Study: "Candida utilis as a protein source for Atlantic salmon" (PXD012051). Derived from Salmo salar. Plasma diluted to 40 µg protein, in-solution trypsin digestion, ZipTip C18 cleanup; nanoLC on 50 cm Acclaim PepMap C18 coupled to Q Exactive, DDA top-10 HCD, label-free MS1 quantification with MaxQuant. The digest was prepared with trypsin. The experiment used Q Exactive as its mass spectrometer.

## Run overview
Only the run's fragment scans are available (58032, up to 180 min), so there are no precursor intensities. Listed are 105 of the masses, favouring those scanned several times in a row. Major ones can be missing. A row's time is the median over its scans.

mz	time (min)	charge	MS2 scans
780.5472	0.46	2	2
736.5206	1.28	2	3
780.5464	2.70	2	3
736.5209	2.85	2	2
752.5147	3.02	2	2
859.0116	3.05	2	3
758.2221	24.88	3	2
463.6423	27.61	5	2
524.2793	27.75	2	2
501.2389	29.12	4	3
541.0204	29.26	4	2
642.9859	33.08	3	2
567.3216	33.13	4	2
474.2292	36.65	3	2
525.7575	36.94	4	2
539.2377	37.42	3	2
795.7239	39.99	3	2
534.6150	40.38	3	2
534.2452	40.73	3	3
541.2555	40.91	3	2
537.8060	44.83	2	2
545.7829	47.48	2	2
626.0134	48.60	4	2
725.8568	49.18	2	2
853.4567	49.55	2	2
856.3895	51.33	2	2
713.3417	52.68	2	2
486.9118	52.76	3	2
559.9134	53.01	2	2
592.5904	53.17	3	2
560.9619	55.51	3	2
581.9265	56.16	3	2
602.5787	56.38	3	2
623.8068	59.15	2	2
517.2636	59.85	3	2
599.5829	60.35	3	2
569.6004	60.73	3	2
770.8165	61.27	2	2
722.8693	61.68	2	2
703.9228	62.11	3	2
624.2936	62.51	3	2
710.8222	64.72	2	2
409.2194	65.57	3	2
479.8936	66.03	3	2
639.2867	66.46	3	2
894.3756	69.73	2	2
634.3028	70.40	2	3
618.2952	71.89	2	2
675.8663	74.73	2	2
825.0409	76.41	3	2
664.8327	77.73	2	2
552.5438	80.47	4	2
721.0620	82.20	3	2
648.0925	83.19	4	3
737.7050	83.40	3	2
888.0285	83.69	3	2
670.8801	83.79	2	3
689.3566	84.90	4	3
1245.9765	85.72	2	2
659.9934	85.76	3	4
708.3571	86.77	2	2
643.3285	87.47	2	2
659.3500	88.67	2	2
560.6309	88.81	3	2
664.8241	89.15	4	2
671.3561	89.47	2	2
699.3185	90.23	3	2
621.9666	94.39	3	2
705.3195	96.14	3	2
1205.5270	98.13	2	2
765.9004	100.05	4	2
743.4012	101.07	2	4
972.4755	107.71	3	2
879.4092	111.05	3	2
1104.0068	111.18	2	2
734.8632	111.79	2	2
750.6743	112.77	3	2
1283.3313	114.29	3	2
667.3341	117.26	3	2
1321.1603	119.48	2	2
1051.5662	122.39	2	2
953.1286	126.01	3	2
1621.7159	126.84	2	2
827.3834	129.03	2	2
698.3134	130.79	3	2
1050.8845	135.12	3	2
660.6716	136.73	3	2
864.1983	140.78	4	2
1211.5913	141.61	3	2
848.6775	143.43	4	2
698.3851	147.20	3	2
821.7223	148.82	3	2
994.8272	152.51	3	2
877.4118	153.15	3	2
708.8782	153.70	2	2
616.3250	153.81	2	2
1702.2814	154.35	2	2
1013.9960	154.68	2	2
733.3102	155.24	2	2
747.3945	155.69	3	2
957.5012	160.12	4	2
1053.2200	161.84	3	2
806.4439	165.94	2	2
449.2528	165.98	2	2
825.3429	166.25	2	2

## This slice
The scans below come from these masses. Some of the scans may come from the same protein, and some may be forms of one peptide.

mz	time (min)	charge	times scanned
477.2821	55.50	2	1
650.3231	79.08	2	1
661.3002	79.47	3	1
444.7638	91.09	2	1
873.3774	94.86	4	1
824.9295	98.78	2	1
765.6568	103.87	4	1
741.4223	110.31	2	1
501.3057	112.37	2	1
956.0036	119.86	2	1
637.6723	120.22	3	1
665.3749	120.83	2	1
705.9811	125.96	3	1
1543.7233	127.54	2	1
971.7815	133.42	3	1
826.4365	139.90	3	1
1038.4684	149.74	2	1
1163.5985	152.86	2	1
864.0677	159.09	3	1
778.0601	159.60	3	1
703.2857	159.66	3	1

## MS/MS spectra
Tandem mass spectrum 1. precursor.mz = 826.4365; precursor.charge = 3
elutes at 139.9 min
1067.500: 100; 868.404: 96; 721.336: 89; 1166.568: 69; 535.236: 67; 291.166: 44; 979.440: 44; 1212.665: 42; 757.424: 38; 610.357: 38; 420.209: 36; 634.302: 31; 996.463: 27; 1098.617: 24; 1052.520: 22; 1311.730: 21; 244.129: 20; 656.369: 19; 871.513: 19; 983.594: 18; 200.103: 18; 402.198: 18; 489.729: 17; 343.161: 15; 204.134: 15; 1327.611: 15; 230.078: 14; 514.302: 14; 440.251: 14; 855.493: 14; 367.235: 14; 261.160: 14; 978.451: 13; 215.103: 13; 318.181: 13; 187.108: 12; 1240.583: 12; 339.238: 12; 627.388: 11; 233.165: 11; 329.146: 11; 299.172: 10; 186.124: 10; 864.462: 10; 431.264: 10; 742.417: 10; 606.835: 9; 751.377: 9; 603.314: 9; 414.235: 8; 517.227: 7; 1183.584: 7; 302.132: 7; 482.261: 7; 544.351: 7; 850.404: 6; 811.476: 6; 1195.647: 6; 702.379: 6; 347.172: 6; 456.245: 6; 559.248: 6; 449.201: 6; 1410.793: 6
Putative peptide: KDPVGLFLLDNVVAQFSVDESGK
Certainty: 0.99
Source protein: a variant or close relative of Plasma retinol-binding protein II (LOC106578982, A0A1S3NEB8)
Annotation:
1067.500: 100 [y10]; 868.404: 96 [y8]; 721.336: 89 [y7]; 1166.568: 69 [y11]; 535.236: 67 [y5]; 291.166: 44 [y3]; 979.440: 44 [y9-NH3]; 1212.665: 42 [b11]; 757.424: 38 [b7]; 610.357: 38 [b6]; 420.209: 36 [y4]; 634.302: 31 [y6]; 996.463: 27 [y9]; 1098.617: 24 [b10]; 1052.520: 22 [?]; 1311.730: 21 [b12]; 244.129: 20 [b2]; 656.369: 19 [b12++]; 871.513: 19 [?]; 983.594: 18 [b9]; 200.103: 18 [int AQ]; 402.198: 18 [y4-H2O]; 489.729: 17 [y9-H2O++]; 343.161: 15 [int LDN]; 204.134: 15 [y2]; 1327.611: 15 [?]; 230.078: 14 [int DN]; 514.302: 14 [int PVGLF]; 440.251: 14 [b4]; 855.493: 14 [?]; 367.235: 14 [int PVGL]; 261.160: 14 [int LF]; 978.451: 13 [y9-H2O]; 215.103: 13 [int VD]; 318.181: 13 [int GLF]; 187.108: 12 [y2-NH3]; 1240.583: 12 [?]; 339.238: 12 [?]; 627.388: 11 [int PVGLFL]; 233.165: 11 [int LF-CO]; 329.146: 11 [int DNV]; 299.172: 10 [int VAQ]; 186.124: 10 [y2-H2O]; 864.462: 10 [?]; 431.264: 10 [int GLFL]; 742.417: 10 [?]; 606.835: 9 [b11++]; 751.377: 9 [?]; 603.314: 9 [?]; 414.235: 8 [?]; 517.227: 7 [y5-H2O]; 1183.584: 7 [?]; 302.132: 7 [int SVD]; 482.261: 7 [?]; 544.351: 7 [?]; 850.404: 6 [?]; 811.476: 6 [?]; 1195.647: 6 [?]; 702.379: 6 [?]; 347.172: 6 [int AQF]; 456.245: 6 [int LLDN]; 559.248: 6 [?]; 449.201: 6 [int FSVD]; 1410.793: 6 [b13]

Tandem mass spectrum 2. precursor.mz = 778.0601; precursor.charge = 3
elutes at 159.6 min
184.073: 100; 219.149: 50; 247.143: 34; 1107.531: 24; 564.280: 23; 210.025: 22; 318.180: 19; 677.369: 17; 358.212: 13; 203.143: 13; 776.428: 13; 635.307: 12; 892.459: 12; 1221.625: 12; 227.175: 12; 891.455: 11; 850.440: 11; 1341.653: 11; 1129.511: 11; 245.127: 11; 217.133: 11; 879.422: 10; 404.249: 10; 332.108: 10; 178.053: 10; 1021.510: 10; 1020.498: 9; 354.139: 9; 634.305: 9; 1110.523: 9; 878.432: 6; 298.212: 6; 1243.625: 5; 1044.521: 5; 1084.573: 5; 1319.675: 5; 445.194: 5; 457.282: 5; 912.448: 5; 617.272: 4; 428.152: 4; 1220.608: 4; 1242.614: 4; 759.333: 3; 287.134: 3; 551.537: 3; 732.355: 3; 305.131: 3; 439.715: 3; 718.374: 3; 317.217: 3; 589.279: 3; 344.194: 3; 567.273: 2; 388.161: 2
Putative peptide: VFAMANPFIVISEDVLC[Carbamidomethyl]SAVK, carrying a sodium ion in place of a proton (+21.982 Da) at an undetermined site
Certainty: 0.90
Source protein: LOW QUALITY PROTEIN: complement C3 (LOC106586139, A0A1S3PMF1)
Annotation:
184.073: 100 [?]; 219.149: 50 [a2]; 247.143: 34 [b2]; 1107.531: 24 [?]; 564.280: 23 [y5]; 210.025: 22 [?]; 318.180: 19 [b3]; 677.369: 17 [y6]; 358.212: 13 [int PFI]; 203.143: 13 [?]; 776.428: 13 [y7]; 635.307: 12 [?]; 892.459: 12 [y8 isotope]; 1221.625: 12 [?]; 227.175: 12 [?]; 891.455: 11 [y8]; 850.440: 11 [?]; 1341.653: 11 [y12]; 1129.511: 11 [y10]; 245.127: 11 [?]; 217.133: 11 [?]; 879.422: 10 [?]; 404.249: 10 [y4]; 332.108: 10 [?]; 178.053: 10 [?]; 1021.510: 10 [?]; 1020.498: 9 [?]; 354.139: 9 [?]; 634.305: 9 [b6]; 1110.523: 9 [?]; 878.432: 6 [b8]; 298.212: 6 [?]; 1243.625: 5 [y11 isotope]; 1044.521: 5 [?]; 1084.573: 5 [?]; 1319.675: 5 [?]; 445.194: 5 [?]; 457.282: 5 [int PFIV]; 912.448: 5 [?]; 617.272: 4 [b6-NH3]; 428.152: 4 [?]; 1220.608: 4 [?]; 1242.614: 4 [y11]; 759.333: 3 [?]; 287.134: 3 [?]; 551.537: 3 [?]; 732.355: 3 [?]; 305.131: 3 [?]; 439.715: 3 [?]; 718.374: 3 [?]; 317.217: 3 [y3]; 589.279: 3 [?]; 344.194: 3 [?]; 567.273: 2 [?]; 388.161: 2 [int AMAN]

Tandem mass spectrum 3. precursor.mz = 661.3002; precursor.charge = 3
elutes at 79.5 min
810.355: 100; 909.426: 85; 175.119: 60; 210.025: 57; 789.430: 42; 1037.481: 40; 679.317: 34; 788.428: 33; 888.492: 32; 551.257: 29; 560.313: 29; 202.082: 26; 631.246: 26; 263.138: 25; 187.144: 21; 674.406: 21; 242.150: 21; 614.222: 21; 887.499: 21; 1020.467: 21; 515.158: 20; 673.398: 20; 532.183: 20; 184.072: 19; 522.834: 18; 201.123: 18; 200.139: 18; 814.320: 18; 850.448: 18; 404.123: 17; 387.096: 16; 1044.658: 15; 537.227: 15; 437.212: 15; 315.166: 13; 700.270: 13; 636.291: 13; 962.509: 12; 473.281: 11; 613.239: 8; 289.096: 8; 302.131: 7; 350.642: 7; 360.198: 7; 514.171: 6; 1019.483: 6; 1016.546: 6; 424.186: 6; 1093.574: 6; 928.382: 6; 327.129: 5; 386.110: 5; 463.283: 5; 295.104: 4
Putative peptide: QDC[Carbamidomethyl]QVSNIQVMQNFDR
Certainty: 0.99
Source protein: Plasma retinol-binding protein II (LOC106578982, A0A1S3NEB8)
Annotation:
810.355: 100 [y6]; 909.426: 85 [y7]; 175.119: 60 [y1]; 210.025: 57 [?]; 789.430: 42 [?]; 1037.481: 40 [y8]; 679.317: 34 [y5]; 788.428: 33 [?]; 888.492: 32 [?]; 551.257: 29 [y4]; 560.313: 29 [?]; 202.082: 26 [int SN]; 631.246: 26 [b5]; 263.138: 25 [?]; 187.144: 21 [?]; 674.406: 21 [?]; 242.150: 21 [int IQ]; 614.222: 21 [b5-NH3]; 887.499: 21 [?]; 1020.467: 21 [y8-NH3]; 515.158: 20 [b4-NH3]; 673.398: 20 [?]; 532.183: 20 [b4]; 184.072: 19 [int SN-H2O]; 522.834: 18 [?]; 201.123: 18 [?]; 200.139: 18 [?]; 814.320: 18 [b7-H2O]; 850.448: 18 [?]; 404.123: 17 [b3]; 387.096: 16 [b3-NH3]; 1044.658: 15 [?]; 537.227: 15 [?]; 437.212: 15 [y3]; 315.166: 13 [int QVS]; 700.270: 13 [b6-H2O]; 636.291: 13 [?]; 962.509: 12 [?]; 473.281: 11 [?]; 613.239: 8 [b5-H2O]; 289.096: 8 [int C[Carbamidomethyl]Q]; 302.131: 7 [?]; 350.642: 7 [?]; 360.198: 7 [?]; 514.171: 6 [b4-H2O]; 1019.483: 6 [y8-H2O]; 1016.546: 6 [?]; 424.186: 6 [?]; 1093.574: 6 [?]; 928.382: 6 [b8-NH3]; 327.129: 5 [?]; 386.110: 5 [b3-H2O]; 463.283: 5 [?]; 295.104: 4 [?]

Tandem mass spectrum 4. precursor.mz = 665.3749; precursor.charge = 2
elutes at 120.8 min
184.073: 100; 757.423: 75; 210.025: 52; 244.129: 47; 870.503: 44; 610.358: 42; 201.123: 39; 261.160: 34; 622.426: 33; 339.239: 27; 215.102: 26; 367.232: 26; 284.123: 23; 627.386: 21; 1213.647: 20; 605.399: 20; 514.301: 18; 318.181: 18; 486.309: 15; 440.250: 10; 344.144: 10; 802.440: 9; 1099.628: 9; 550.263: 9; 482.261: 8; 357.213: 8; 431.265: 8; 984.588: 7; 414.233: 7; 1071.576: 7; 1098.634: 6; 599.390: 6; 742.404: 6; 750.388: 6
Against scan 1, the neutral mass is about 1147.55 Da lighter. Recurring here: scan 1's b2, b4, b6, b7 and b10.
Putative peptide: KDPVGLFLLDNV
Certainty: 0.99
Source protein: Plasma retinol-binding protein II (LOC106578982, A0A1S3NEB8)
Annotation:
184.073: 100 [?]; 757.423: 75 [b7]; 210.025: 52 [?]; 244.129: 47 [b2]; 870.503: 44 [b8]; 610.358: 42 [b6]; 201.123: 39 [?]; 261.160: 34 [?]; 622.426: 33 [?]; 339.239: 27 [?]; 215.102: 26 [y2-NH3]; 367.232: 26 [int PVGL]; 284.123: 23 [?]; 627.386: 21 [int PVGLFL]; 1213.647: 20 [?]; 605.399: 20 [?]; 514.301: 18 [int PVGLF]; 318.181: 18 [int GLF]; 486.309: 15 [?]; 440.250: 10 [b4]; 344.144: 10 [?]; 802.440: 9 [?]; 1099.628: 9 [?]; 550.263: 9 [?]; 482.261: 8 [?]; 357.213: 8 [?]; 431.265: 8 [int GLFL]; 984.588: 7 [?]; 414.233: 7 [?]; 1071.576: 7 [?]; 1098.634: 6 [b10]; 599.390: 6 [?]; 742.404: 6 [?]; 750.388: 6 [?]

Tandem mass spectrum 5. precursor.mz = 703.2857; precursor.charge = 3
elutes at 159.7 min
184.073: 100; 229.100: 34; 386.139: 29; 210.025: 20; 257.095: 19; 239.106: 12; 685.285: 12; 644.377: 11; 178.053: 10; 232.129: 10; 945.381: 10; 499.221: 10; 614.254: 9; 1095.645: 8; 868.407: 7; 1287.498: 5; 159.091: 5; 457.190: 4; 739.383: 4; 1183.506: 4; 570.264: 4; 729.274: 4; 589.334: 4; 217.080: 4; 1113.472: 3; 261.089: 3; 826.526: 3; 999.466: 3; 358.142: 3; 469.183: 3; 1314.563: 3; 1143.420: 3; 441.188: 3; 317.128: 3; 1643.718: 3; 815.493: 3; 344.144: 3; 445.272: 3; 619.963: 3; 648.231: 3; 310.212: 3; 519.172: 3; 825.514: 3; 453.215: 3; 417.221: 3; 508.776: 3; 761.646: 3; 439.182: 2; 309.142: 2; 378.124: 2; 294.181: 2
Putative peptide: C[Pyro-carbamidomethyl]LEIDDFVHAMESEGC[Carbamidomethyl]VN
Certainty: 0.40
Source protein: LOW QUALITY PROTEIN: complement C3 (LOC106586139, A0A1S3PMF1), if the peptide is right
Annotation:
184.073: 100 [?]; 229.100: 34 [a2]; 386.139: 29 [b3]; 210.025: 20 [?]; 257.095: 19 [b2]; 239.106: 12 [?]; 685.285: 12 [?]; 644.377: 11 [?]; 178.053: 10 [?]; 232.129: 10 [y2]; 945.381: 10 [?]; 499.221: 10 [b4]; 614.254: 9 [b5]; 1095.645: 8 [?]; 868.407: 7 [?]; 1287.498: 5 [?]; 159.091: 5 [?]; 457.190: 4 [?]; 739.383: 4 [?]; 1183.506: 4 [b10]; 570.264: 4 [?]; 729.274: 4 [b6]; 589.334: 4 [?]; 217.080: 4 [?]; 1113.472: 3 [?]; 261.089: 3 [?]; 826.526: 3 [?]; 999.466: 3 [?]; 358.142: 3 [a3]; 469.183: 3 [int HAME]; 1314.563: 3 [?]; 1143.420: 3 [?]; 441.188: 3 [?]; 317.128: 3 [int GC[Carbamidomethyl]V]; 1643.718: 3 [?]; 815.493: 3 [?]; 344.144: 3 [int IDD]; 445.272: 3 [?]; 619.963: 3 [?]; 648.231: 3 [y6-NH3]; 310.212: 3 [?]; 519.172: 3 [?]; 825.514: 3 [?]; 453.215: 3 [?]; 417.221: 3 [?]; 508.776: 3 [?]; 761.646: 3 [?]; 439.182: 2 [?]; 309.142: 2 [?]; 378.124: 2 [?]; 294.181: 2 [?]

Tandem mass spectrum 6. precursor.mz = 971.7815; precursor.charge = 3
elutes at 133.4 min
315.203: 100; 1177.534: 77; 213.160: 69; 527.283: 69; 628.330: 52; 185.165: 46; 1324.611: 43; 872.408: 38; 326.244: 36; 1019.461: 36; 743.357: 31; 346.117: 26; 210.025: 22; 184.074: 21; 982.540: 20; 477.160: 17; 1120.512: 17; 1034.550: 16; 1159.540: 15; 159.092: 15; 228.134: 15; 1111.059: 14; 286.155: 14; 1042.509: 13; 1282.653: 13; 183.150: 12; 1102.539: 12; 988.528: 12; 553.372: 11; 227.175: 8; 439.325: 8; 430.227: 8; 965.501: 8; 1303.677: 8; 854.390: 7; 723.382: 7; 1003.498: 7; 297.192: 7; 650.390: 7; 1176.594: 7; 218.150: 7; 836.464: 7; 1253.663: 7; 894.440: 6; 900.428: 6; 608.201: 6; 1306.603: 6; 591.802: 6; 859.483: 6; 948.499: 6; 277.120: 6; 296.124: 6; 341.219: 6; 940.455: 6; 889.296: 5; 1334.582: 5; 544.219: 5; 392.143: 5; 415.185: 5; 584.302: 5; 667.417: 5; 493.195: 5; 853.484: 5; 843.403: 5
Putative peptide: VIILNNWEMC[Carbamidomethyl]ANMFGTFEDTPDPAK
Certainty: 0.99
Source protein: Plasma retinol-binding protein II (LOC106578982, A0A1S3NEB8)
Annotation:
315.203: 100 [y3]; 1177.534: 77 [y11]; 213.160: 69 [b2]; 527.283: 69 [y5]; 628.330: 52 [y6]; 185.165: 46 [a2]; 1324.611: 43 [y12]; 872.408: 38 [y8]; 326.244: 36 [b3]; 1019.461: 36 [y9]; 743.357: 31 [y7]; 346.117: 26 [int C[Carbamidomethyl]AN]; 210.025: 22 [?]; 184.074: 21 [?]; 982.540: 20 [b8]; 477.160: 17 [int MC[Carbamidomethyl]AN]; 1120.512: 17 [y10]; 1034.550: 16 [?]; 1159.540: 15 [y11-H2O]; 159.092: 15 [imm. W]; 228.134: 15 [int LN]; 1111.059: 14 [?]; 286.155: 14 [?]; 1042.509: 13 [?]; 1282.653: 13 [?]; 183.150: 12 [?]; 1102.539: 12 [?]; 988.528: 12 [?]; 553.372: 11 [b5]; 227.175: 8 [int II]; 439.325: 8 [b4]; 430.227: 8 [y4]; 965.501: 8 [b8-NH3]; 1303.677: 8 [?]; 854.390: 7 [y8-H2O]; 723.382: 7 [?]; 1003.498: 7 [?]; 297.192: 7 [y3-H2O]; 650.390: 7 [b6-NH3]; 1176.594: 7 [?]; 218.150: 7 [y2]; 836.464: 7 [b7-NH3]; 1253.663: 7 [?]; 894.440: 6 [?]; 900.428: 6 [?]; 608.201: 6 [?]; 1306.603: 6 [y12-H2O]; 591.802: 6 [?]; 859.483: 6 [?]; 948.499: 6 [?]; 277.120: 6 [int FE]; 296.124: 6 [?]; 341.219: 6 [int ILN]; 940.455: 6 [?]; 889.296: 5 [?]; 1334.582: 5 [?]; 544.219: 5 [int NNWE]; 392.143: 5 [int FED]; 415.185: 5 [?]; 584.302: 5 [?]; 667.417: 5 [b6]; 493.195: 5 [int TFED]; 853.484: 5 [b7]; 843.403: 5 [?]

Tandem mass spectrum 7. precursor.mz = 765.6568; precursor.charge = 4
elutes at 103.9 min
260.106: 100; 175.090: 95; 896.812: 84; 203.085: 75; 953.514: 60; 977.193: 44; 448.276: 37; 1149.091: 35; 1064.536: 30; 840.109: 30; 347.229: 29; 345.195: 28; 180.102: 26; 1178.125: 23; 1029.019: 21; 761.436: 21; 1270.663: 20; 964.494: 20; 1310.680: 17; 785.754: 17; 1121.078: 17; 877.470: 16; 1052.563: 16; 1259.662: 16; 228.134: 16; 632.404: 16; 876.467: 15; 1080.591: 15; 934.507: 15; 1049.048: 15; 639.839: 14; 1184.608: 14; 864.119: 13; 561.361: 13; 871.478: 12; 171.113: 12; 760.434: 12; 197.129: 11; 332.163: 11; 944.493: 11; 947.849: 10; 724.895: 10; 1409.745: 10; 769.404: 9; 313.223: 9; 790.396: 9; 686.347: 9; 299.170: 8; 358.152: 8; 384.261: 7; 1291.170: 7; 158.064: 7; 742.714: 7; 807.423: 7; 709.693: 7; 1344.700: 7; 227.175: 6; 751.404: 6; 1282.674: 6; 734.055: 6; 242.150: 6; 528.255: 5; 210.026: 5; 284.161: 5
Putative peptide: not identified

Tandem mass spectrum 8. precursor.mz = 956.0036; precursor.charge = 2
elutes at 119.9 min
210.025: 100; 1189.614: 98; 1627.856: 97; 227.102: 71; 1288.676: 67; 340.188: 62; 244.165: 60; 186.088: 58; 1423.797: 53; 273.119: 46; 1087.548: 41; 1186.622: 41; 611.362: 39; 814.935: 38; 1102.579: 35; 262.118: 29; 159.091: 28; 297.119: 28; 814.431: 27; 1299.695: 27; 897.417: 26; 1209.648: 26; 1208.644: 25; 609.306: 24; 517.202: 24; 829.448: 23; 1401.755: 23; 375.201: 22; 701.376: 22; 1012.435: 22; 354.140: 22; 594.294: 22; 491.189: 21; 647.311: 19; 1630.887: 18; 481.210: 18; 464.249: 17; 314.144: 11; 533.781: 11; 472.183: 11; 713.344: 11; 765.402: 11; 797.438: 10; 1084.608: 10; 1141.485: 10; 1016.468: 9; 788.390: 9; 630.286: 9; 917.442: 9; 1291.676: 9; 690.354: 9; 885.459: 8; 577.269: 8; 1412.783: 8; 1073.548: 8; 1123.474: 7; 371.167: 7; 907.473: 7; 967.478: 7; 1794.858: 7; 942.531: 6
Putative peptide: GAGQGQLLVTTLYYAMPK
Certainty: 0.99
Source protein: LOW QUALITY PROTEIN: complement C3 (LOC106586139, A0A1S3PMF1)
Annotation:
210.025: 100 [?]; 1189.614: 98 [?]; 1627.856: 97 [?]; 227.102: 71 [?]; 1288.676: 67 [?]; 340.188: 62 [?]; 244.165: 60 [y2]; 186.088: 58 [b3]; 1423.797: 53 [?]; 273.119: 46 [?]; 1087.548: 41 [y9]; 1186.622: 41 [y10]; 611.362: 39 [?]; 814.935: 38 [?]; 1102.579: 35 [?]; 262.118: 29 [?]; 159.091: 28 [?]; 297.119: 28 [b4-NH3]; 814.431: 27 [?]; 1299.695: 27 [y11]; 897.417: 26 [?]; 1209.648: 26 [?]; 1208.644: 25 [?]; 609.306: 24 [y5]; 517.202: 24 [?]; 829.448: 23 [?]; 1401.755: 23 [?]; 375.201: 22 [y3]; 701.376: 22 [?]; 1012.435: 22 [?]; 354.140: 22 [b5-NH3]; 594.294: 22 [b7-H2O]; 491.189: 21 [?]; 647.311: 19 [?]; 1630.887: 18 [?]; 481.210: 18 [b6-H2O]; 464.249: 17 [?]; 314.144: 11 [b4]; 533.781: 11 [?]; 472.183: 11 [?]; 713.344: 11 [?]; 765.402: 11 [?]; 797.438: 10 [?]; 1084.608: 10 [?]; 1141.485: 10 [?]; 1016.468: 9 [?]; 788.390: 9 [?]; 630.286: 9 [?]; 917.442: 9 [?]; 1291.676: 9 [?]; 690.354: 9 [?]; 885.459: 8 [y7]; 577.269: 8 [?]; 1412.783: 8 [y12]; 1073.548: 8 [?]; 1123.474: 7 [?]; 371.167: 7 [b5]; 907.473: 7 [?]; 967.478: 7 [?]; 1794.858: 7 [?]; 942.531: 6 [?]

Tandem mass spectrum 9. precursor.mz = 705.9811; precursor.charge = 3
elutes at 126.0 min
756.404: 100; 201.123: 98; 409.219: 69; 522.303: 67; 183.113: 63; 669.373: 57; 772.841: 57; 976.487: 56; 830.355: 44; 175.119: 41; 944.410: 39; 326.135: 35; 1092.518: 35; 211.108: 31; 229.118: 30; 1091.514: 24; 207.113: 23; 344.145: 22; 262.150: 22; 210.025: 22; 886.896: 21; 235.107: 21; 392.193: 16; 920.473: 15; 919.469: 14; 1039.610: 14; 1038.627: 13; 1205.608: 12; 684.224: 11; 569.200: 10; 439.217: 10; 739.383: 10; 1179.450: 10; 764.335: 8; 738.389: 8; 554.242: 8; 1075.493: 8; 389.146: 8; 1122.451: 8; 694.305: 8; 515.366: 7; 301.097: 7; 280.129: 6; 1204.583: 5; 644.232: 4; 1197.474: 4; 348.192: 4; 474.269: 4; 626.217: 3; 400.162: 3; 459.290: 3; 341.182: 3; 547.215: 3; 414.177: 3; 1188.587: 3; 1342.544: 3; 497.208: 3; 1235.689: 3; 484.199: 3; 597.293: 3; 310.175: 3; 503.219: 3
Putative peptide: EVDLDGTC[Carbamidomethyl]LDGYSFIFSR plus a sodium ion in place of a proton (+21.982 Da), site not determined
Certainty: 0.90
Source protein: Plasma retinol-binding protein II (LOC106578982, A0A1S3NEB8)
Annotation:
756.404: 100 [y6]; 201.123: 98 [a2]; 409.219: 69 [y3]; 522.303: 67 [y4]; 183.113: 63 [?]; 669.373: 57 [y5]; 772.841: 57 [?]; 976.487: 56 [y8]; 830.355: 44 [y14++]; 175.119: 41 [y1]; 944.410: 39 [y16++]; 326.135: 35 [b3-H2O]; 1092.518: 35 [?]; 211.108: 31 [b2-H2O]; 229.118: 30 [b2]; 1091.514: 24 [y9]; 207.113: 23 [int SF-CO]; 344.145: 22 [b3]; 262.150: 22 [y2]; 210.025: 22 [?]; 886.896: 21 [y15++]; 235.107: 21 [int SF]; 392.193: 16 [y3-NH3]; 920.473: 15 [y7 isotope]; 919.469: 14 [y7]; 1039.610: 14 [?]; 1038.627: 13 [?]; 1205.608: 12 [?]; 684.224: 11 [?]; 569.200: 10 [?]; 439.217: 10 [b4-H2O]; 739.383: 10 [y6-NH3]; 1179.450: 10 [b11-H2O]; 764.335: 8 [?]; 738.389: 8 [y6-H2O]; 554.242: 8 [?]; 1075.493: 8 [?]; 389.146: 8 [int C[Carbamidomethyl]LD]; 1122.451: 8 [b10-H2O]; 694.305: 8 [?]; 515.366: 7 [?]; 301.097: 7 [?]; 280.129: 6 [?]; 1204.583: 5 [?]; 644.232: 4 [?]; 1197.474: 4 [b11]; 348.192: 4 [int SFI]; 474.269: 4 [?]; 626.217: 3 [?]; 400.162: 3 [?]; 459.290: 3 [?]; 341.182: 3 [?]; 547.215: 3 [?]; 414.177: 3 [?]; 1188.587: 3 [?]; 1342.544: 3 [?]; 497.208: 3 [?]; 1235.689: 3 [?]; 484.199: 3 [?]; 597.293: 3 [?]; 310.175: 3 [?]; 503.219: 3 [?]

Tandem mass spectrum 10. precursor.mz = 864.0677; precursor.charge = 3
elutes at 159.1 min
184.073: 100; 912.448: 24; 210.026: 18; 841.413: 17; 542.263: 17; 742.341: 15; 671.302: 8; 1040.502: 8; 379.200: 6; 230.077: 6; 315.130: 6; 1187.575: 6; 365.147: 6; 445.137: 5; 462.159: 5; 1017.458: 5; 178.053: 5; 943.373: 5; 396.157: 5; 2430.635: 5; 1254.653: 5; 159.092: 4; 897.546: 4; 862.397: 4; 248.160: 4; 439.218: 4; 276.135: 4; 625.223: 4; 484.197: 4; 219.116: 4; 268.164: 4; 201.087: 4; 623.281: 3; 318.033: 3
Putative peptide: GGDYSYTQATIM[Oxidation]VFQAVAEYMTK
Certainty: 0.99
Source protein: LOW QUALITY PROTEIN: complement C3 (LOC106586139, A0A1S3PMF1)
Annotation:
184.073: 100 [?]; 912.448: 24 [y8]; 210.026: 18 [?]; 841.413: 17 [y7]; 542.263: 17 [y4]; 742.341: 15 [y6]; 671.302: 8 [y5]; 1040.502: 8 [y9]; 379.200: 6 [y3]; 230.077: 6 [b3]; 315.130: 6 [?]; 1187.575: 6 [y10]; 365.147: 6 [?]; 445.137: 5 [?]; 462.159: 5 [b5-H2O]; 1017.458: 5 [?]; 178.053: 5 [?]; 943.373: 5 [b9]; 396.157: 5 [int YMT]; 2430.635: 5 [?]; 1254.653: 5 [?]; 159.092: 4 [?]; 897.546: 4 [?]; 862.397: 4 [?]; 248.160: 4 [y2]; 439.218: 4 [?]; 276.135: 4 [?]; 625.223: 4 [b6-H2O]; 484.197: 4 [?]; 219.116: 4 [?]; 268.164: 4 [?]; 201.087: 4 [?]; 623.281: 3 [?]; 318.033: 3 [?]

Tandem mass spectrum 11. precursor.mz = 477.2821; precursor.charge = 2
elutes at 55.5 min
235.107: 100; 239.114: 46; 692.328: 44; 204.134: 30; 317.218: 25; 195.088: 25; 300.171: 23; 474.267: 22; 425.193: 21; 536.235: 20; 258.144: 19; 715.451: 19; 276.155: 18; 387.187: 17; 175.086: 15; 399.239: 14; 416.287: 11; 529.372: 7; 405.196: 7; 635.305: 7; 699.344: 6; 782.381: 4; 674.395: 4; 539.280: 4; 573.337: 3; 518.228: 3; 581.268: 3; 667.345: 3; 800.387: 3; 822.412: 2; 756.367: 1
Putative peptide: THWLVLGK
Certainty: 0.99
Source protein: LOW QUALITY PROTEIN: complement C3 (LOC106586139, A0A1S3PMF1)
Annotation:
235.107: 100 [?]; 239.114: 46 [b2]; 692.328: 44 [?]; 204.134: 30 [y2]; 317.218: 25 [y3]; 195.088: 25 [?]; 300.171: 23 [?]; 474.267: 22 [?]; 425.193: 21 [b3]; 536.235: 20 [?]; 258.144: 19 [?]; 715.451: 19 [y6]; 276.155: 18 [?]; 387.187: 17 [?]; 175.086: 15 [?]; 399.239: 14 [int WLV]; 416.287: 11 [y4]; 529.372: 7 [y5]; 405.196: 7 [?]; 635.305: 7 [?]; 699.344: 6 [?]; 782.381: 4 [?]; 674.395: 4 [?]; 539.280: 4 [?]; 573.337: 3 [?]; 518.228: 3 [?]; 581.268: 3 [?]; 667.345: 3 [?]; 800.387: 3 [?]; 822.412: 2 [?]; 756.367: 1 [?]

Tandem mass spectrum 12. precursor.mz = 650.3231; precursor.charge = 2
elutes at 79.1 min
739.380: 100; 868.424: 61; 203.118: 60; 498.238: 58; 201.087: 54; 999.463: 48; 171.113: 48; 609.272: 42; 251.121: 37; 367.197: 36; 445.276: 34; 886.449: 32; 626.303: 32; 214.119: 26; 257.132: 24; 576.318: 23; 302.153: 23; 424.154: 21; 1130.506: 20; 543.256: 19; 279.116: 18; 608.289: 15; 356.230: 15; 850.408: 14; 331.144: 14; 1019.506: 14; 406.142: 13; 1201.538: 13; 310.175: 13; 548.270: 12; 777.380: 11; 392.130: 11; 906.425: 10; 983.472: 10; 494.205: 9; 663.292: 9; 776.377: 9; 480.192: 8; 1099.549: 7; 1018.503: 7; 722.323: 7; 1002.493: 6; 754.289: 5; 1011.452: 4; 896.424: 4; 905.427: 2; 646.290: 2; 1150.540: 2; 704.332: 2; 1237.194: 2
Putative peptide: EAVNFIQMGYK
Certainty: 0.99
Source protein: LOW QUALITY PROTEIN: complement C3 (LOC106586139, A0A1S3PMF1)
Annotation:
739.380: 100 [y6]; 868.424: 61 [?]; 203.118: 60 [?]; 498.238: 58 [y4]; 201.087: 54 [b2]; 999.463: 48 [?]; 171.113: 48 [?]; 609.272: 42 [y5-NH3]; 251.121: 37 [?]; 367.197: 36 [y3]; 445.276: 34 [?]; 886.449: 32 [y7]; 626.303: 32 [y5]; 214.119: 26 [?]; 257.132: 24 [?]; 576.318: 23 [?]; 302.153: 23 [?]; 424.154: 21 [?]; 1130.506: 20 [?]; 543.256: 19 [b5-H2O]; 279.116: 18 [?]; 608.289: 15 [?]; 356.230: 15 [?]; 850.408: 14 [?]; 331.144: 14 [?]; 1019.506: 14 [?]; 406.142: 13 [?]; 1201.538: 13 [?]; 310.175: 13 [y2]; 548.270: 12 [?]; 777.380: 11 [?]; 392.130: 11 [?]; 906.425: 10 [?]; 983.472: 10 [y8-NH3]; 494.205: 9 [?]; 663.292: 9 [?]; 776.377: 9 [?]; 480.192: 8 [int QMGY]; 1099.549: 7 [?]; 1018.503: 7 [?]; 722.323: 7 [?]; 1002.493: 6 [?]; 754.289: 5 [?]; 1011.452: 4 [?]; 896.424: 4 [?]; 905.427: 2 [?]; 646.290: 2 [?]; 1150.540: 2 [?]; 704.332: 2 [?]; 1237.194: 2 [?]
Another precursor seems to contribute: VAMMEYMAQVK, 2+, precursor 650.81. Ions: b2 171.113, b3 302.153, y4 445.276, y5 576.318, y7 868.424, y8 999.463, y9 1130.506, y10 1201.538

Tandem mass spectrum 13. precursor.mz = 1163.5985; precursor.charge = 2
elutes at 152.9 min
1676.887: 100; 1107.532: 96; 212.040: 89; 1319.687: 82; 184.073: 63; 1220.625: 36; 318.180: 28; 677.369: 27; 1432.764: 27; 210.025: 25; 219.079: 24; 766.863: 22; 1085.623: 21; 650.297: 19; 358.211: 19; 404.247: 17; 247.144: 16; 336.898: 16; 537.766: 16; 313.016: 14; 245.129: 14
Against scan 2, the neutral mass is about 5.98 Da lighter. The peaks in common include that scan's b2, b3, y4 and y6.
Putative peptide: VFAM[Oxidation]ANPFIVISEDVLC[Carbamidomethyl]SAVK
Certainty: 0.90
Source protein: LOW QUALITY PROTEIN: complement C3 (LOC106586139, A0A1S3PMF1)
Annotation:
1676.887: 100 [y15]; 1107.532: 96 [y10]; 212.040: 89 [?]; 1319.687: 82 [y12]; 184.073: 63 [?]; 1220.625: 36 [y11]; 318.180: 28 [b3]; 677.369: 27 [y6]; 1432.764: 27 [y13]; 210.025: 25 [?]; 219.079: 24 [int AM[Oxidation]]; 766.863: 22 [?]; 1085.623: 21 [?]; 650.297: 19 [b6]; 358.211: 19 [int PFI]; 404.247: 17 [y4]; 247.144: 16 [b2]; 336.898: 16 [?]; 537.766: 16 [?]; 313.016: 14 [?]; 245.129: 14 [int PF]

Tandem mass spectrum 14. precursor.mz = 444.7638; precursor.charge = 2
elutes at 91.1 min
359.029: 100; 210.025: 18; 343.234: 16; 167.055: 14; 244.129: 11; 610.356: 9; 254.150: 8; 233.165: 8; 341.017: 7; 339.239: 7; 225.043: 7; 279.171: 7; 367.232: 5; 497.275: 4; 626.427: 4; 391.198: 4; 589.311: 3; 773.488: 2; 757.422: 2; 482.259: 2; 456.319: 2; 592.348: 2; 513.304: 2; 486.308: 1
Compared with scan 4, the neutral mass is about 441.22 Da lighter. Shared peaks include scan 4's b2, b6 and b7.
Putative peptide: KDPVGLFL
Certainty: 0.80
Source protein: Plasma retinol-binding protein II (LOC106578982, A0A1S3NEB8), if the peptide is right
Annotation:
359.029: 100 [?]; 210.025: 18 [?]; 343.234: 16 [?]; 167.055: 14 [?]; 244.129: 11 [b2]; 610.356: 9 [b6]; 254.150: 8 [?]; 233.165: 8 [?]; 341.017: 7 [?]; 339.239: 7 [?]; 225.043: 7 [?]; 279.171: 7 [y2]; 367.232: 5 [?]; 497.275: 4 [b5]; 626.427: 4 [?]; 391.198: 4 [?]; 589.311: 3 [?]; 773.488: 2 [?]; 757.422: 2 [b7]; 482.259: 2 [?]; 456.319: 2 [?]; 592.348: 2 [b6-H2O]; 513.304: 2 [?]; 486.308: 1 [?]

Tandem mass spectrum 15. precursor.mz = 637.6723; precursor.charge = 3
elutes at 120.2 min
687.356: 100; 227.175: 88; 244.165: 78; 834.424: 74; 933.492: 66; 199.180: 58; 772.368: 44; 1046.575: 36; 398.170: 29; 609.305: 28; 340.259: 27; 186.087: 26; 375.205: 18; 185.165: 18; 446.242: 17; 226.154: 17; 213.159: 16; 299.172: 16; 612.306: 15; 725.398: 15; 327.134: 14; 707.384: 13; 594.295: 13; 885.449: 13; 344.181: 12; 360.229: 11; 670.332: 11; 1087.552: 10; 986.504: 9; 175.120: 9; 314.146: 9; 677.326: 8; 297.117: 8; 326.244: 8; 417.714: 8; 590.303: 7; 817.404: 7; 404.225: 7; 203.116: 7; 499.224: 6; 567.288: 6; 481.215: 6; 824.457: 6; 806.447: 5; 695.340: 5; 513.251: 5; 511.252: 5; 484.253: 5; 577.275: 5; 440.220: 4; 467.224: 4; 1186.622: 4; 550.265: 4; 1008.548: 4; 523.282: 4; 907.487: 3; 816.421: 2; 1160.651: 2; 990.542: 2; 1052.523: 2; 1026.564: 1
The same neutral mass as scan 8, at another charge and at about the same time. Shared peaks include scan 8's b3, b4, y2, y3, y5, y7, y9 and y10.
Putative peptide: GAGQGQLLVTTLYYAMPK
Certainty: 0.99
Source protein: LOW QUALITY PROTEIN: complement C3 (LOC106586139, A0A1S3PMF1)
Annotation:
687.356: 100 [?]; 227.175: 88 [?]; 244.165: 78 [y2]; 834.424: 74 [?]; 933.492: 66 [?]; 199.180: 58 [?]; 772.368: 44 [y6]; 1046.575: 36 [?]; 398.170: 29 [int YYA]; 609.305: 28 [y5]; 340.259: 27 [?]; 186.087: 26 [b3]; 375.205: 18 [y3]; 185.165: 18 [?]; 446.242: 17 [y4]; 226.154: 17 [y2-H2O]; 213.159: 16 [?]; 299.172: 16 [int GQL]; 612.306: 15 [b7]; 725.398: 15 [b8]; 327.134: 14 [?]; 707.384: 13 [b8-H2O]; 594.295: 13 [b7-H2O]; 885.449: 13 [y7]; 344.181: 12 [?]; 360.229: 11 [?]; 670.332: 11 [?]; 1087.552: 10 [y9]; 986.504: 9 [y8]; 175.120: 9 [?]; 314.146: 9 [b4]; 677.326: 8 [?]; 297.117: 8 [b4-NH3]; 326.244: 8 [int LLV]; 417.714: 8 [?]; 590.303: 7 [?]; 817.404: 7 [?]; 404.225: 7 [?]; 203.116: 7 [?]; 499.224: 6 [b6]; 567.288: 6 [?]; 481.215: 6 [b6-H2O]; 824.457: 6 [b9]; 806.447: 5 [b9-H2O]; 695.340: 5 [?]; 513.251: 5 [?]; 511.252: 5 [int LYYA]; 484.253: 5 [?]; 577.275: 5 [?]; 440.220: 4 [int LYY]; 467.224: 4 [?]; 1186.622: 4 [y10]; 550.265: 4 [?]; 1008.548: 4 [b11-H2O]; 523.282: 4 [?]; 907.487: 3 [b10-H2O]; 816.421: 2 [?]; 1160.651: 2 [?]; 990.542: 2 [?]; 1052.523: 2 [?]; 1026.564: 1 [b11]
Another precursor seems to contribute: LLIVFPWTQR, 2+, precursor 636.88. Ions: y1 175.120, b2 227.175, b3 340.259, y3 404.225, y4 590.303, y5 687.356, y6 834.424, y7 933.492, y8 1046.575

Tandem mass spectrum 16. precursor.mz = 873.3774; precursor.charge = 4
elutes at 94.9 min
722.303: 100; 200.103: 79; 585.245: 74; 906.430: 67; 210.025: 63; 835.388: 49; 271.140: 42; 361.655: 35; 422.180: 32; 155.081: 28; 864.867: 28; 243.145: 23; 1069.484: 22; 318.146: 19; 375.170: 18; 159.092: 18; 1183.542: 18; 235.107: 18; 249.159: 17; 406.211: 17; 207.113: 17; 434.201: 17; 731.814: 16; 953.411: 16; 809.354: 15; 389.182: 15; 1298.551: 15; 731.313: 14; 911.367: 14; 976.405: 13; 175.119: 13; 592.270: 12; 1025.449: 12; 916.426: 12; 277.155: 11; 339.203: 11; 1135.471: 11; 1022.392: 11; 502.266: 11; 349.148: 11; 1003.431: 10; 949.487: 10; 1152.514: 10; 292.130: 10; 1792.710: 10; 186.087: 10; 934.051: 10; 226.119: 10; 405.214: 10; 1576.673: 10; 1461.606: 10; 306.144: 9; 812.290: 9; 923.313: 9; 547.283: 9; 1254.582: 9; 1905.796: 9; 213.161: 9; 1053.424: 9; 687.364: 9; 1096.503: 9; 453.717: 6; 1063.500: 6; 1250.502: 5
Putative peptide: GAAAYLQSGNDDHWVIDTDYDNYAIHYSC[Carbamidomethyl]R
Certainty: 0.99
Source protein: Plasma retinol-binding protein II (LOC106578982, A0A1S3NEB8)
Annotation:
722.303: 100 [y5]; 200.103: 79 [b3]; 585.245: 74 [y4]; 906.430: 67 [y7]; 210.025: 63 [?]; 835.388: 49 [y6]; 271.140: 42 [b4]; 361.655: 35 [y5++]; 422.180: 32 [y3]; 155.081: 28 [?]; 864.867: 28 [?]; 243.145: 23 [a4]; 1069.484: 22 [y8]; 318.146: 19 [?]; 375.170: 18 [?]; 159.092: 18 [imm. W]; 1183.542: 18 [y9]; 235.107: 18 [int AY]; 249.159: 17 [int YL-CO]; 406.211: 17 [a5]; 207.113: 17 [int AY-CO]; 434.201: 17 [b5]; 731.814: 16 [y11++ isotope]; 953.411: 16 [y15++]; 809.354: 15 [?]; 389.182: 15 [?]; 1298.551: 15 [y10]; 731.313: 14 [y11++]; 911.367: 14 [?]; 976.405: 13 [?]; 175.119: 13 [y1]; 592.270: 12 [y9++]; 1025.449: 12 [?]; 916.426: 12 [b10-NH3]; 277.155: 11 [int YL]; 339.203: 11 [?]; 1135.471: 11 [?]; 1022.392: 11 [?]; 502.266: 11 [?]; 349.148: 11 [int NYA]; 1003.431: 10 [?]; 949.487: 10 [?]; 1152.514: 10 [?]; 292.130: 10 [?]; 1792.710: 10 [y14]; 186.087: 10 [?]; 934.051: 10 [?]; 226.119: 10 [?]; 405.214: 10 [int YLQ]; 1576.673: 10 [y12]; 1461.606: 10 [y11]; 306.144: 9 [int AAY]; 812.290: 9 [?]; 923.313: 9 [?]; 547.283: 9 [b6]; 1254.582: 9 [?]; 1905.796: 9 [y15]; 213.161: 9 [int VI]; 1053.424: 9 [?]; 687.364: 9 [?]; 1096.503: 9 [?]; 453.717: 6 [y7++]; 1063.500: 6 [?]; 1250.502: 5 [?]

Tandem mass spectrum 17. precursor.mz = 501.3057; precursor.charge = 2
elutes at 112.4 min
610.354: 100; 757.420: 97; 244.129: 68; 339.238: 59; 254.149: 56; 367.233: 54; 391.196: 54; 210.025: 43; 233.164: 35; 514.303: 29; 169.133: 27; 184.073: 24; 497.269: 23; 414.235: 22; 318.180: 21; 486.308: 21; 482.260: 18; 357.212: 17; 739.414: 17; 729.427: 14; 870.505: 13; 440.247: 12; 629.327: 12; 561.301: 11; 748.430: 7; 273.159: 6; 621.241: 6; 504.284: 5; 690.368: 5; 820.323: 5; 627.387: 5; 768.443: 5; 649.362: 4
Compared with scan 4, this peptide measures about 328.14 Da lighter. Shared peaks include scan 4's b2, b4, b6, b7 and b8.
Putative peptide: KDPVGLFLL
Certainty: 0.99
Source protein: Plasma retinol-binding protein II (LOC106578982, A0A1S3NEB8)
Annotation:
610.354: 100 [b6]; 757.420: 97 [b7]; 244.129: 68 [b2]; 339.238: 59 [?]; 254.149: 56 [int PVG]; 367.233: 54 [int PVGL]; 391.196: 54 [?]; 210.025: 43 [?]; 233.164: 35 [?]; 514.303: 29 [int PVGLF]; 169.133: 27 [?]; 184.073: 24 [?]; 497.269: 23 [b5]; 414.235: 22 [?]; 318.180: 21 [int GLF]; 486.308: 21 [?]; 482.260: 18 [?]; 357.212: 17 [?]; 739.414: 17 [b7-H2O]; 729.427: 14 [a7]; 870.505: 13 [b8]; 440.247: 12 [b4]; 629.327: 12 [?]; 561.301: 11 [?]; 748.430: 7 [?]; 273.159: 6 [?]; 621.241: 6 [?]; 504.284: 5 [?]; 690.368: 5 [?]; 820.323: 5 [?]; 627.387: 5 [int PVGLFL]; 768.443: 5 [?]; 649.362: 4 [?]

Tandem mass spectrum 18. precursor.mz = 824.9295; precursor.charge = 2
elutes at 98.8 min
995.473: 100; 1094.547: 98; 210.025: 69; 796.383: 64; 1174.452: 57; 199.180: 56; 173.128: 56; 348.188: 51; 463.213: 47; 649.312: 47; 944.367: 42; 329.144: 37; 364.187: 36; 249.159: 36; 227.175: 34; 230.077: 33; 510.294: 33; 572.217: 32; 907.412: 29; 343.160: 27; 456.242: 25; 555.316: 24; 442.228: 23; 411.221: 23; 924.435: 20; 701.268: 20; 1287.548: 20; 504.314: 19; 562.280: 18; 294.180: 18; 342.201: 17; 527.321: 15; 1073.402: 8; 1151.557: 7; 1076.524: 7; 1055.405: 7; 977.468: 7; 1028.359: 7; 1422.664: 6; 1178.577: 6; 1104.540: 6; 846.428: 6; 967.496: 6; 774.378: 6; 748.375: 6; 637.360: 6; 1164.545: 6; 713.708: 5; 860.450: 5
Putative peptide: LLDNVVAQFSVDGSGK
Certainty: 0.99
Source protein: Plasma retinol-binding protein II (LOC106578982, A0A1S3NEB8)
Annotation:
995.473: 100 [y10]; 1094.547: 98 [y11]; 210.025: 69 [?]; 796.383: 64 [y8]; 1174.452: 57 [?]; 199.180: 56 [a2]; 173.128: 56 [?]; 348.188: 51 [y4]; 463.213: 47 [y5]; 649.312: 47 [y7]; 944.367: 42 [?]; 329.144: 37 [int DNV]; 364.187: 36 [?]; 249.159: 36 [?]; 227.175: 34 [b2]; 230.077: 33 [int DN]; 510.294: 33 [?]; 572.217: 32 [?]; 907.412: 29 [y9-NH3]; 343.160: 27 [int LDN]; 456.242: 25 [b4]; 555.316: 24 [b5]; 442.228: 23 [int LDNV]; 411.221: 23 [?]; 924.435: 20 [y9]; 701.268: 20 [?]; 1287.548: 20 [?]; 504.314: 19 [?]; 562.280: 18 [y6]; 294.180: 18 [?]; 342.201: 17 [b3]; 527.321: 15 [?]; 1073.402: 8 [?]; 1151.557: 7 [?]; 1076.524: 7 [y11-H2O]; 1055.405: 7 [?]; 977.468: 7 [y10-H2O]; 1028.359: 7 [?]; 1422.664: 6 [y14]; 1178.577: 6 [?]; 1104.540: 6 [?]; 846.428: 6 [?]; 967.496: 6 [?]; 774.378: 6 [?]; 748.375: 6 [?]; 637.360: 6 [b6-NH3]; 1164.545: 6 [?]; 713.708: 5 [?]; 860.450: 5 [?]

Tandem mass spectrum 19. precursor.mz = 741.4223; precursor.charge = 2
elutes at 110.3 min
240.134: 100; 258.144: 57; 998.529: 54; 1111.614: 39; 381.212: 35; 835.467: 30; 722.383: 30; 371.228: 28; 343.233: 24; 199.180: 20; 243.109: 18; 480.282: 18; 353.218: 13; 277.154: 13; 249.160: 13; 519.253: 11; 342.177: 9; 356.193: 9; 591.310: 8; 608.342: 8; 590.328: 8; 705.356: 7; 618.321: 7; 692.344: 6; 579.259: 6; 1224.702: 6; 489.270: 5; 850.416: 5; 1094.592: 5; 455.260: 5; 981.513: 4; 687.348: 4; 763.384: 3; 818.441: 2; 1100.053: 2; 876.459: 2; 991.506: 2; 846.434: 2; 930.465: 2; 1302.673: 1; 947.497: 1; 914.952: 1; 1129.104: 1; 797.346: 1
Putative peptide: GSLIIYLNQVSFK
Certainty: 0.99
Source protein: LOW QUALITY PROTEIN: complement C3 (LOC106586139, A0A1S3PMF1)
Annotation:
240.134: 100 [b3-H2O]; 258.144: 57 [b3]; 998.529: 54 [y8]; 1111.614: 39 [y9]; 381.212: 35 [y3]; 835.467: 30 [y7]; 722.383: 30 [y6]; 371.228: 28 [b4]; 343.233: 24 [a4]; 199.180: 20 [?]; 243.109: 18 [int NQ]; 480.282: 18 [y4]; 353.218: 13 [b4-H2O]; 277.154: 13 [y2-NH3]; 249.160: 13 [?]; 519.253: 11 [int YLNQ]; 342.177: 9 [int NQV]; 356.193: 9 [int LNQ]; 591.310: 8 [y5-NH3]; 608.342: 8 [y5]; 590.328: 8 [y5-H2O]; 705.356: 7 [y6-NH3]; 618.321: 7 [?]; 692.344: 6 [?]; 579.259: 6 [?]; 1224.702: 6 [y10]; 489.270: 5 [?]; 850.416: 5 [?]; 1094.592: 5 [y9-NH3]; 455.260: 5 [int LNQV]; 981.513: 4 [?]; 687.348: 4 [?]; 763.384: 3 [?]; 818.441: 2 [y7-NH3]; 1100.053: 2 [?]; 876.459: 2 [?]; 991.506: 2 [?]; 846.434: 2 [?]; 930.465: 2 [?]; 1302.673: 1 [?]; 947.497: 1 [?]; 914.952: 1 [?]; 1129.104: 1 [?]; 797.346: 1 [?]

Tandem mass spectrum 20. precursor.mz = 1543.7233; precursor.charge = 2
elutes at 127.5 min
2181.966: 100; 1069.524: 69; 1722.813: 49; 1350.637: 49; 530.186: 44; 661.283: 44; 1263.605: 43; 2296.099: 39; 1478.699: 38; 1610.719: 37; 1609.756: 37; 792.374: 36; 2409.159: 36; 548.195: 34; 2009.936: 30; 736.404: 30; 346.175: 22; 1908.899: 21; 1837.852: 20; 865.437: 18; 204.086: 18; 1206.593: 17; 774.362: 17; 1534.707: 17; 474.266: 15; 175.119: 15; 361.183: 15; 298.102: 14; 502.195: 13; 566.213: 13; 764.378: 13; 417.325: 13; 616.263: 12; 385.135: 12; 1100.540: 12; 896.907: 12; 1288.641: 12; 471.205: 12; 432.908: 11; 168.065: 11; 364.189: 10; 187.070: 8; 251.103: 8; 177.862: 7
Putative peptide: EGESYLLIGDTADLMQSGHGFEYVLGER
Certainty: 0.99
Source protein: LOW QUALITY PROTEIN: complement C3 (LOC106586139, A0A1S3PMF1)
Annotation:
2181.966: 100 [y20]; 1069.524: 69 [y9]; 1722.813: 49 [y15]; 1350.637: 49 [y12]; 530.186: 44 [?]; 661.283: 44 [b6-H2O]; 1263.605: 43 [y11]; 2296.099: 39 [?]; 1478.699: 38 [y13]; 1610.719: 37 [?]; 1609.756: 37 [y14]; 792.374: 36 [b7]; 2409.159: 36 [?]; 548.195: 34 [b5-H2O]; 2009.936: 30 [y18]; 736.404: 30 [y6]; 346.175: 22 [int SYL-H2O]; 1908.899: 21 [y17]; 1837.852: 20 [y16]; 865.437: 18 [y7]; 204.086: 18 [?]; 1206.593: 17 [y10]; 774.362: 17 [b7-H2O]; 1534.707: 17 [prec-H2O++]; 474.266: 15 [y4]; 175.119: 15 [y1]; 361.183: 15 [y3]; 298.102: 14 [b3-H2O]; 502.195: 13 [?]; 566.213: 13 [b5]; 764.378: 13 [a7]; 417.325: 13 [?]; 616.263: 12 [?]; 385.135: 12 [b4-H2O]; 1100.540: 12 [?]; 896.907: 12 [?]; 1288.641: 12 [?]; 471.205: 12 [?]; 432.908: 11 [?]; 168.065: 11 [?]; 364.189: 10 [int SYL]; 187.070: 8 [b2]; 251.103: 8 [int SY]; 177.862: 7 [?]

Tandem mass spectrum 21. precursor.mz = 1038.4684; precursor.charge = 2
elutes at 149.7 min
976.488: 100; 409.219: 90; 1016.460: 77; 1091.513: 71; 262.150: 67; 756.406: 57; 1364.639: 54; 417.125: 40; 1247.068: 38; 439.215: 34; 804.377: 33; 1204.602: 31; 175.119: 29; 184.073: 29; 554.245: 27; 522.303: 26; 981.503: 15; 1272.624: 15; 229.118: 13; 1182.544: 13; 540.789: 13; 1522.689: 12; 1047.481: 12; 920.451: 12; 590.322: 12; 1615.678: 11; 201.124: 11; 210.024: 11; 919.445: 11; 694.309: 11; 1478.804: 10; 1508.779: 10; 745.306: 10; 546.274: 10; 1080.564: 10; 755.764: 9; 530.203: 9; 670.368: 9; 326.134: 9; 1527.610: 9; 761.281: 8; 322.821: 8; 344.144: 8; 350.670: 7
Against scan 9, this peptide measures about 40.00 Da lighter. Recurring here: scan 9's b3, y1, y2, y3, y4, y6, y8 and y9.
Putative peptide: EVDLD[Dehydrated]GTC[Carbamidomethyl]LDGYSFIFSR
Certainty: 0.85
Source protein: Plasma retinol-binding protein II (LOC106578982, A0A1S3NEB8)
Annotation:
976.488: 100 [y8]; 409.219: 90 [y3]; 1016.460: 77 [?]; 1091.513: 71 [y9]; 262.150: 67 [y2]; 756.406: 57 [y6]; 1364.639: 54 [y11]; 417.125: 40 [?]; 1247.068: 38 [?]; 439.215: 34 [b4-H2O]; 804.377: 33 [?]; 1204.602: 31 [y10]; 175.119: 29 [y1]; 184.073: 29 [?]; 554.245: 27 [b5]; 522.303: 26 [y4]; 981.503: 15 [?]; 1272.624: 15 [?]; 229.118: 13 [b2]; 1182.544: 13 [?]; 540.789: 13 [?]; 1522.689: 12 [y13]; 1047.481: 12 [?]; 920.451: 12 [?]; 590.322: 12 [?]; 1615.678: 11 [?]; 201.124: 11 [a2]; 210.024: 11 [?]; 919.445: 11 [?]; 694.309: 11 [b7-H2O]; 1478.804: 10 [?]; 1508.779: 10 [?]; 745.306: 10 [?]; 546.274: 10 [?]; 1080.564: 10 [?]; 755.764: 9 [?]; 530.203: 9 [?]; 670.368: 9 [?]; 326.134: 9 [b3-H2O]; 1527.610: 9 [?]; 761.281: 8 [?]; 322.821: 8 [?]; 344.144: 8 [b3]; 350.670: 7 [?]

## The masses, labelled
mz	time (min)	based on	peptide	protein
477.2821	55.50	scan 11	THWLVLGK	LOW QUALITY PROTEIN: complement C3 (A0A1S3PMF1)
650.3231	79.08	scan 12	EAVNFIQMGYK	LOW QUALITY PROTEIN: complement C3 (A0A1S3PMF1)
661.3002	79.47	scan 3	QDC[Carbamidomethyl]QVSNIQVMQNFDR	Plasma retinol-binding protein II (A0A1S3NEB8)
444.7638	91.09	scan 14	KDPVGLFL (uncertain)	Plasma retinol-binding protein II (A0A1S3NEB8), if the peptide is right
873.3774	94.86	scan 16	GAAAYLQSGNDDHWVIDTDYDNYAIHYSC[Carbamidomethyl]R	Plasma retinol-binding protein II (A0A1S3NEB8)
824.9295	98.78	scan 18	LLDNVVAQFSVDGSGK	Plasma retinol-binding protein II (A0A1S3NEB8)
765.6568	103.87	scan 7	no label	-
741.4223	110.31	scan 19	GSLIIYLNQVSFK	LOW QUALITY PROTEIN: complement C3 (A0A1S3PMF1)
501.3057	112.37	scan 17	KDPVGLFLL	Plasma retinol-binding protein II (A0A1S3NEB8)
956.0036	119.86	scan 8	GAGQGQLLVTTLYYAMPK	LOW QUALITY PROTEIN: complement C3 (A0A1S3PMF1)
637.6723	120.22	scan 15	GAGQGQLLVTTLYYAMPK	LOW QUALITY PROTEIN: complement C3 (A0A1S3PMF1)
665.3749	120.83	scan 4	KDPVGLFLLDNV	Plasma retinol-binding protein II (A0A1S3NEB8)
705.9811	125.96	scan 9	EVDLDGTC[Carbamidomethyl]LDGYSFIFSR and a sodium ion in place of a proton (+21.982 Da), position not fixed by the fragments	Plasma retinol-binding protein II (A0A1S3NEB8)
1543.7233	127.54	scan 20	EGESYLLIGDTADLMQSGHGFEYVLGER	LOW QUALITY PROTEIN: complement C3 (A0A1S3PMF1)
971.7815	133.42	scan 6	VIILNNWEMC[Carbamidomethyl]ANMFGTFEDTPDPAK	Plasma retinol-binding protein II (A0A1S3NEB8)
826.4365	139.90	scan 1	KDPVGLFLLDNVVAQFSVDESGK	a variant or close relative of Plasma retinol-binding protein II (A0A1S3NEB8)
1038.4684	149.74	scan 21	EVDLD[Dehydrated]GTC[Carbamidomethyl]LDGYSFIFSR	Plasma retinol-binding protein II (A0A1S3NEB8)
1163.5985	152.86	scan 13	VFAM[Oxidation]ANPFIVISEDVLC[Carbamidomethyl]SAVK	LOW QUALITY PROTEIN: complement C3 (A0A1S3PMF1)
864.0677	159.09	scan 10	GGDYSYTQATIM[Oxidation]VFQAVAEYMTK	LOW QUALITY PROTEIN: complement C3 (A0A1S3PMF1)
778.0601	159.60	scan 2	VFAMANPFIVISEDVLC[Carbamidomethyl]SAVK, carrying a sodium ion in place of a proton (+21.982 Da) at an undetermined site	LOW QUALITY PROTEIN: complement C3 (A0A1S3PMF1)
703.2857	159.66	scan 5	C[Pyro-carbamidomethyl]LEIDDFVHAMESEGC[Carbamidomethyl]VN (only a guess)	LOW QUALITY PROTEIN: complement C3 (A0A1S3PMF1), if the peptide is right

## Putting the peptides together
- Scans 1, 3, 4, 6, 9, 16, 17, 18 and 21: 8 peptides of Plasma retinol-binding protein II (LOC106578982, A0A1S3NEB8) or of its close relatives. Scan 14 may belong here too.
- Scans 2, 8, 10, 11, 12, 13, 15, 19 and 20: 7 peptides of LOW QUALITY PROTEIN: complement C3 (LOC106586139, A0A1S3PMF1). These scans cover residues 1030-1040, 1071-1091, 1200-1207, 1250-1272, 1323-1340, 1428-1440 and 1583-1610 of its 1649 residues. Scan 5 may belong here too.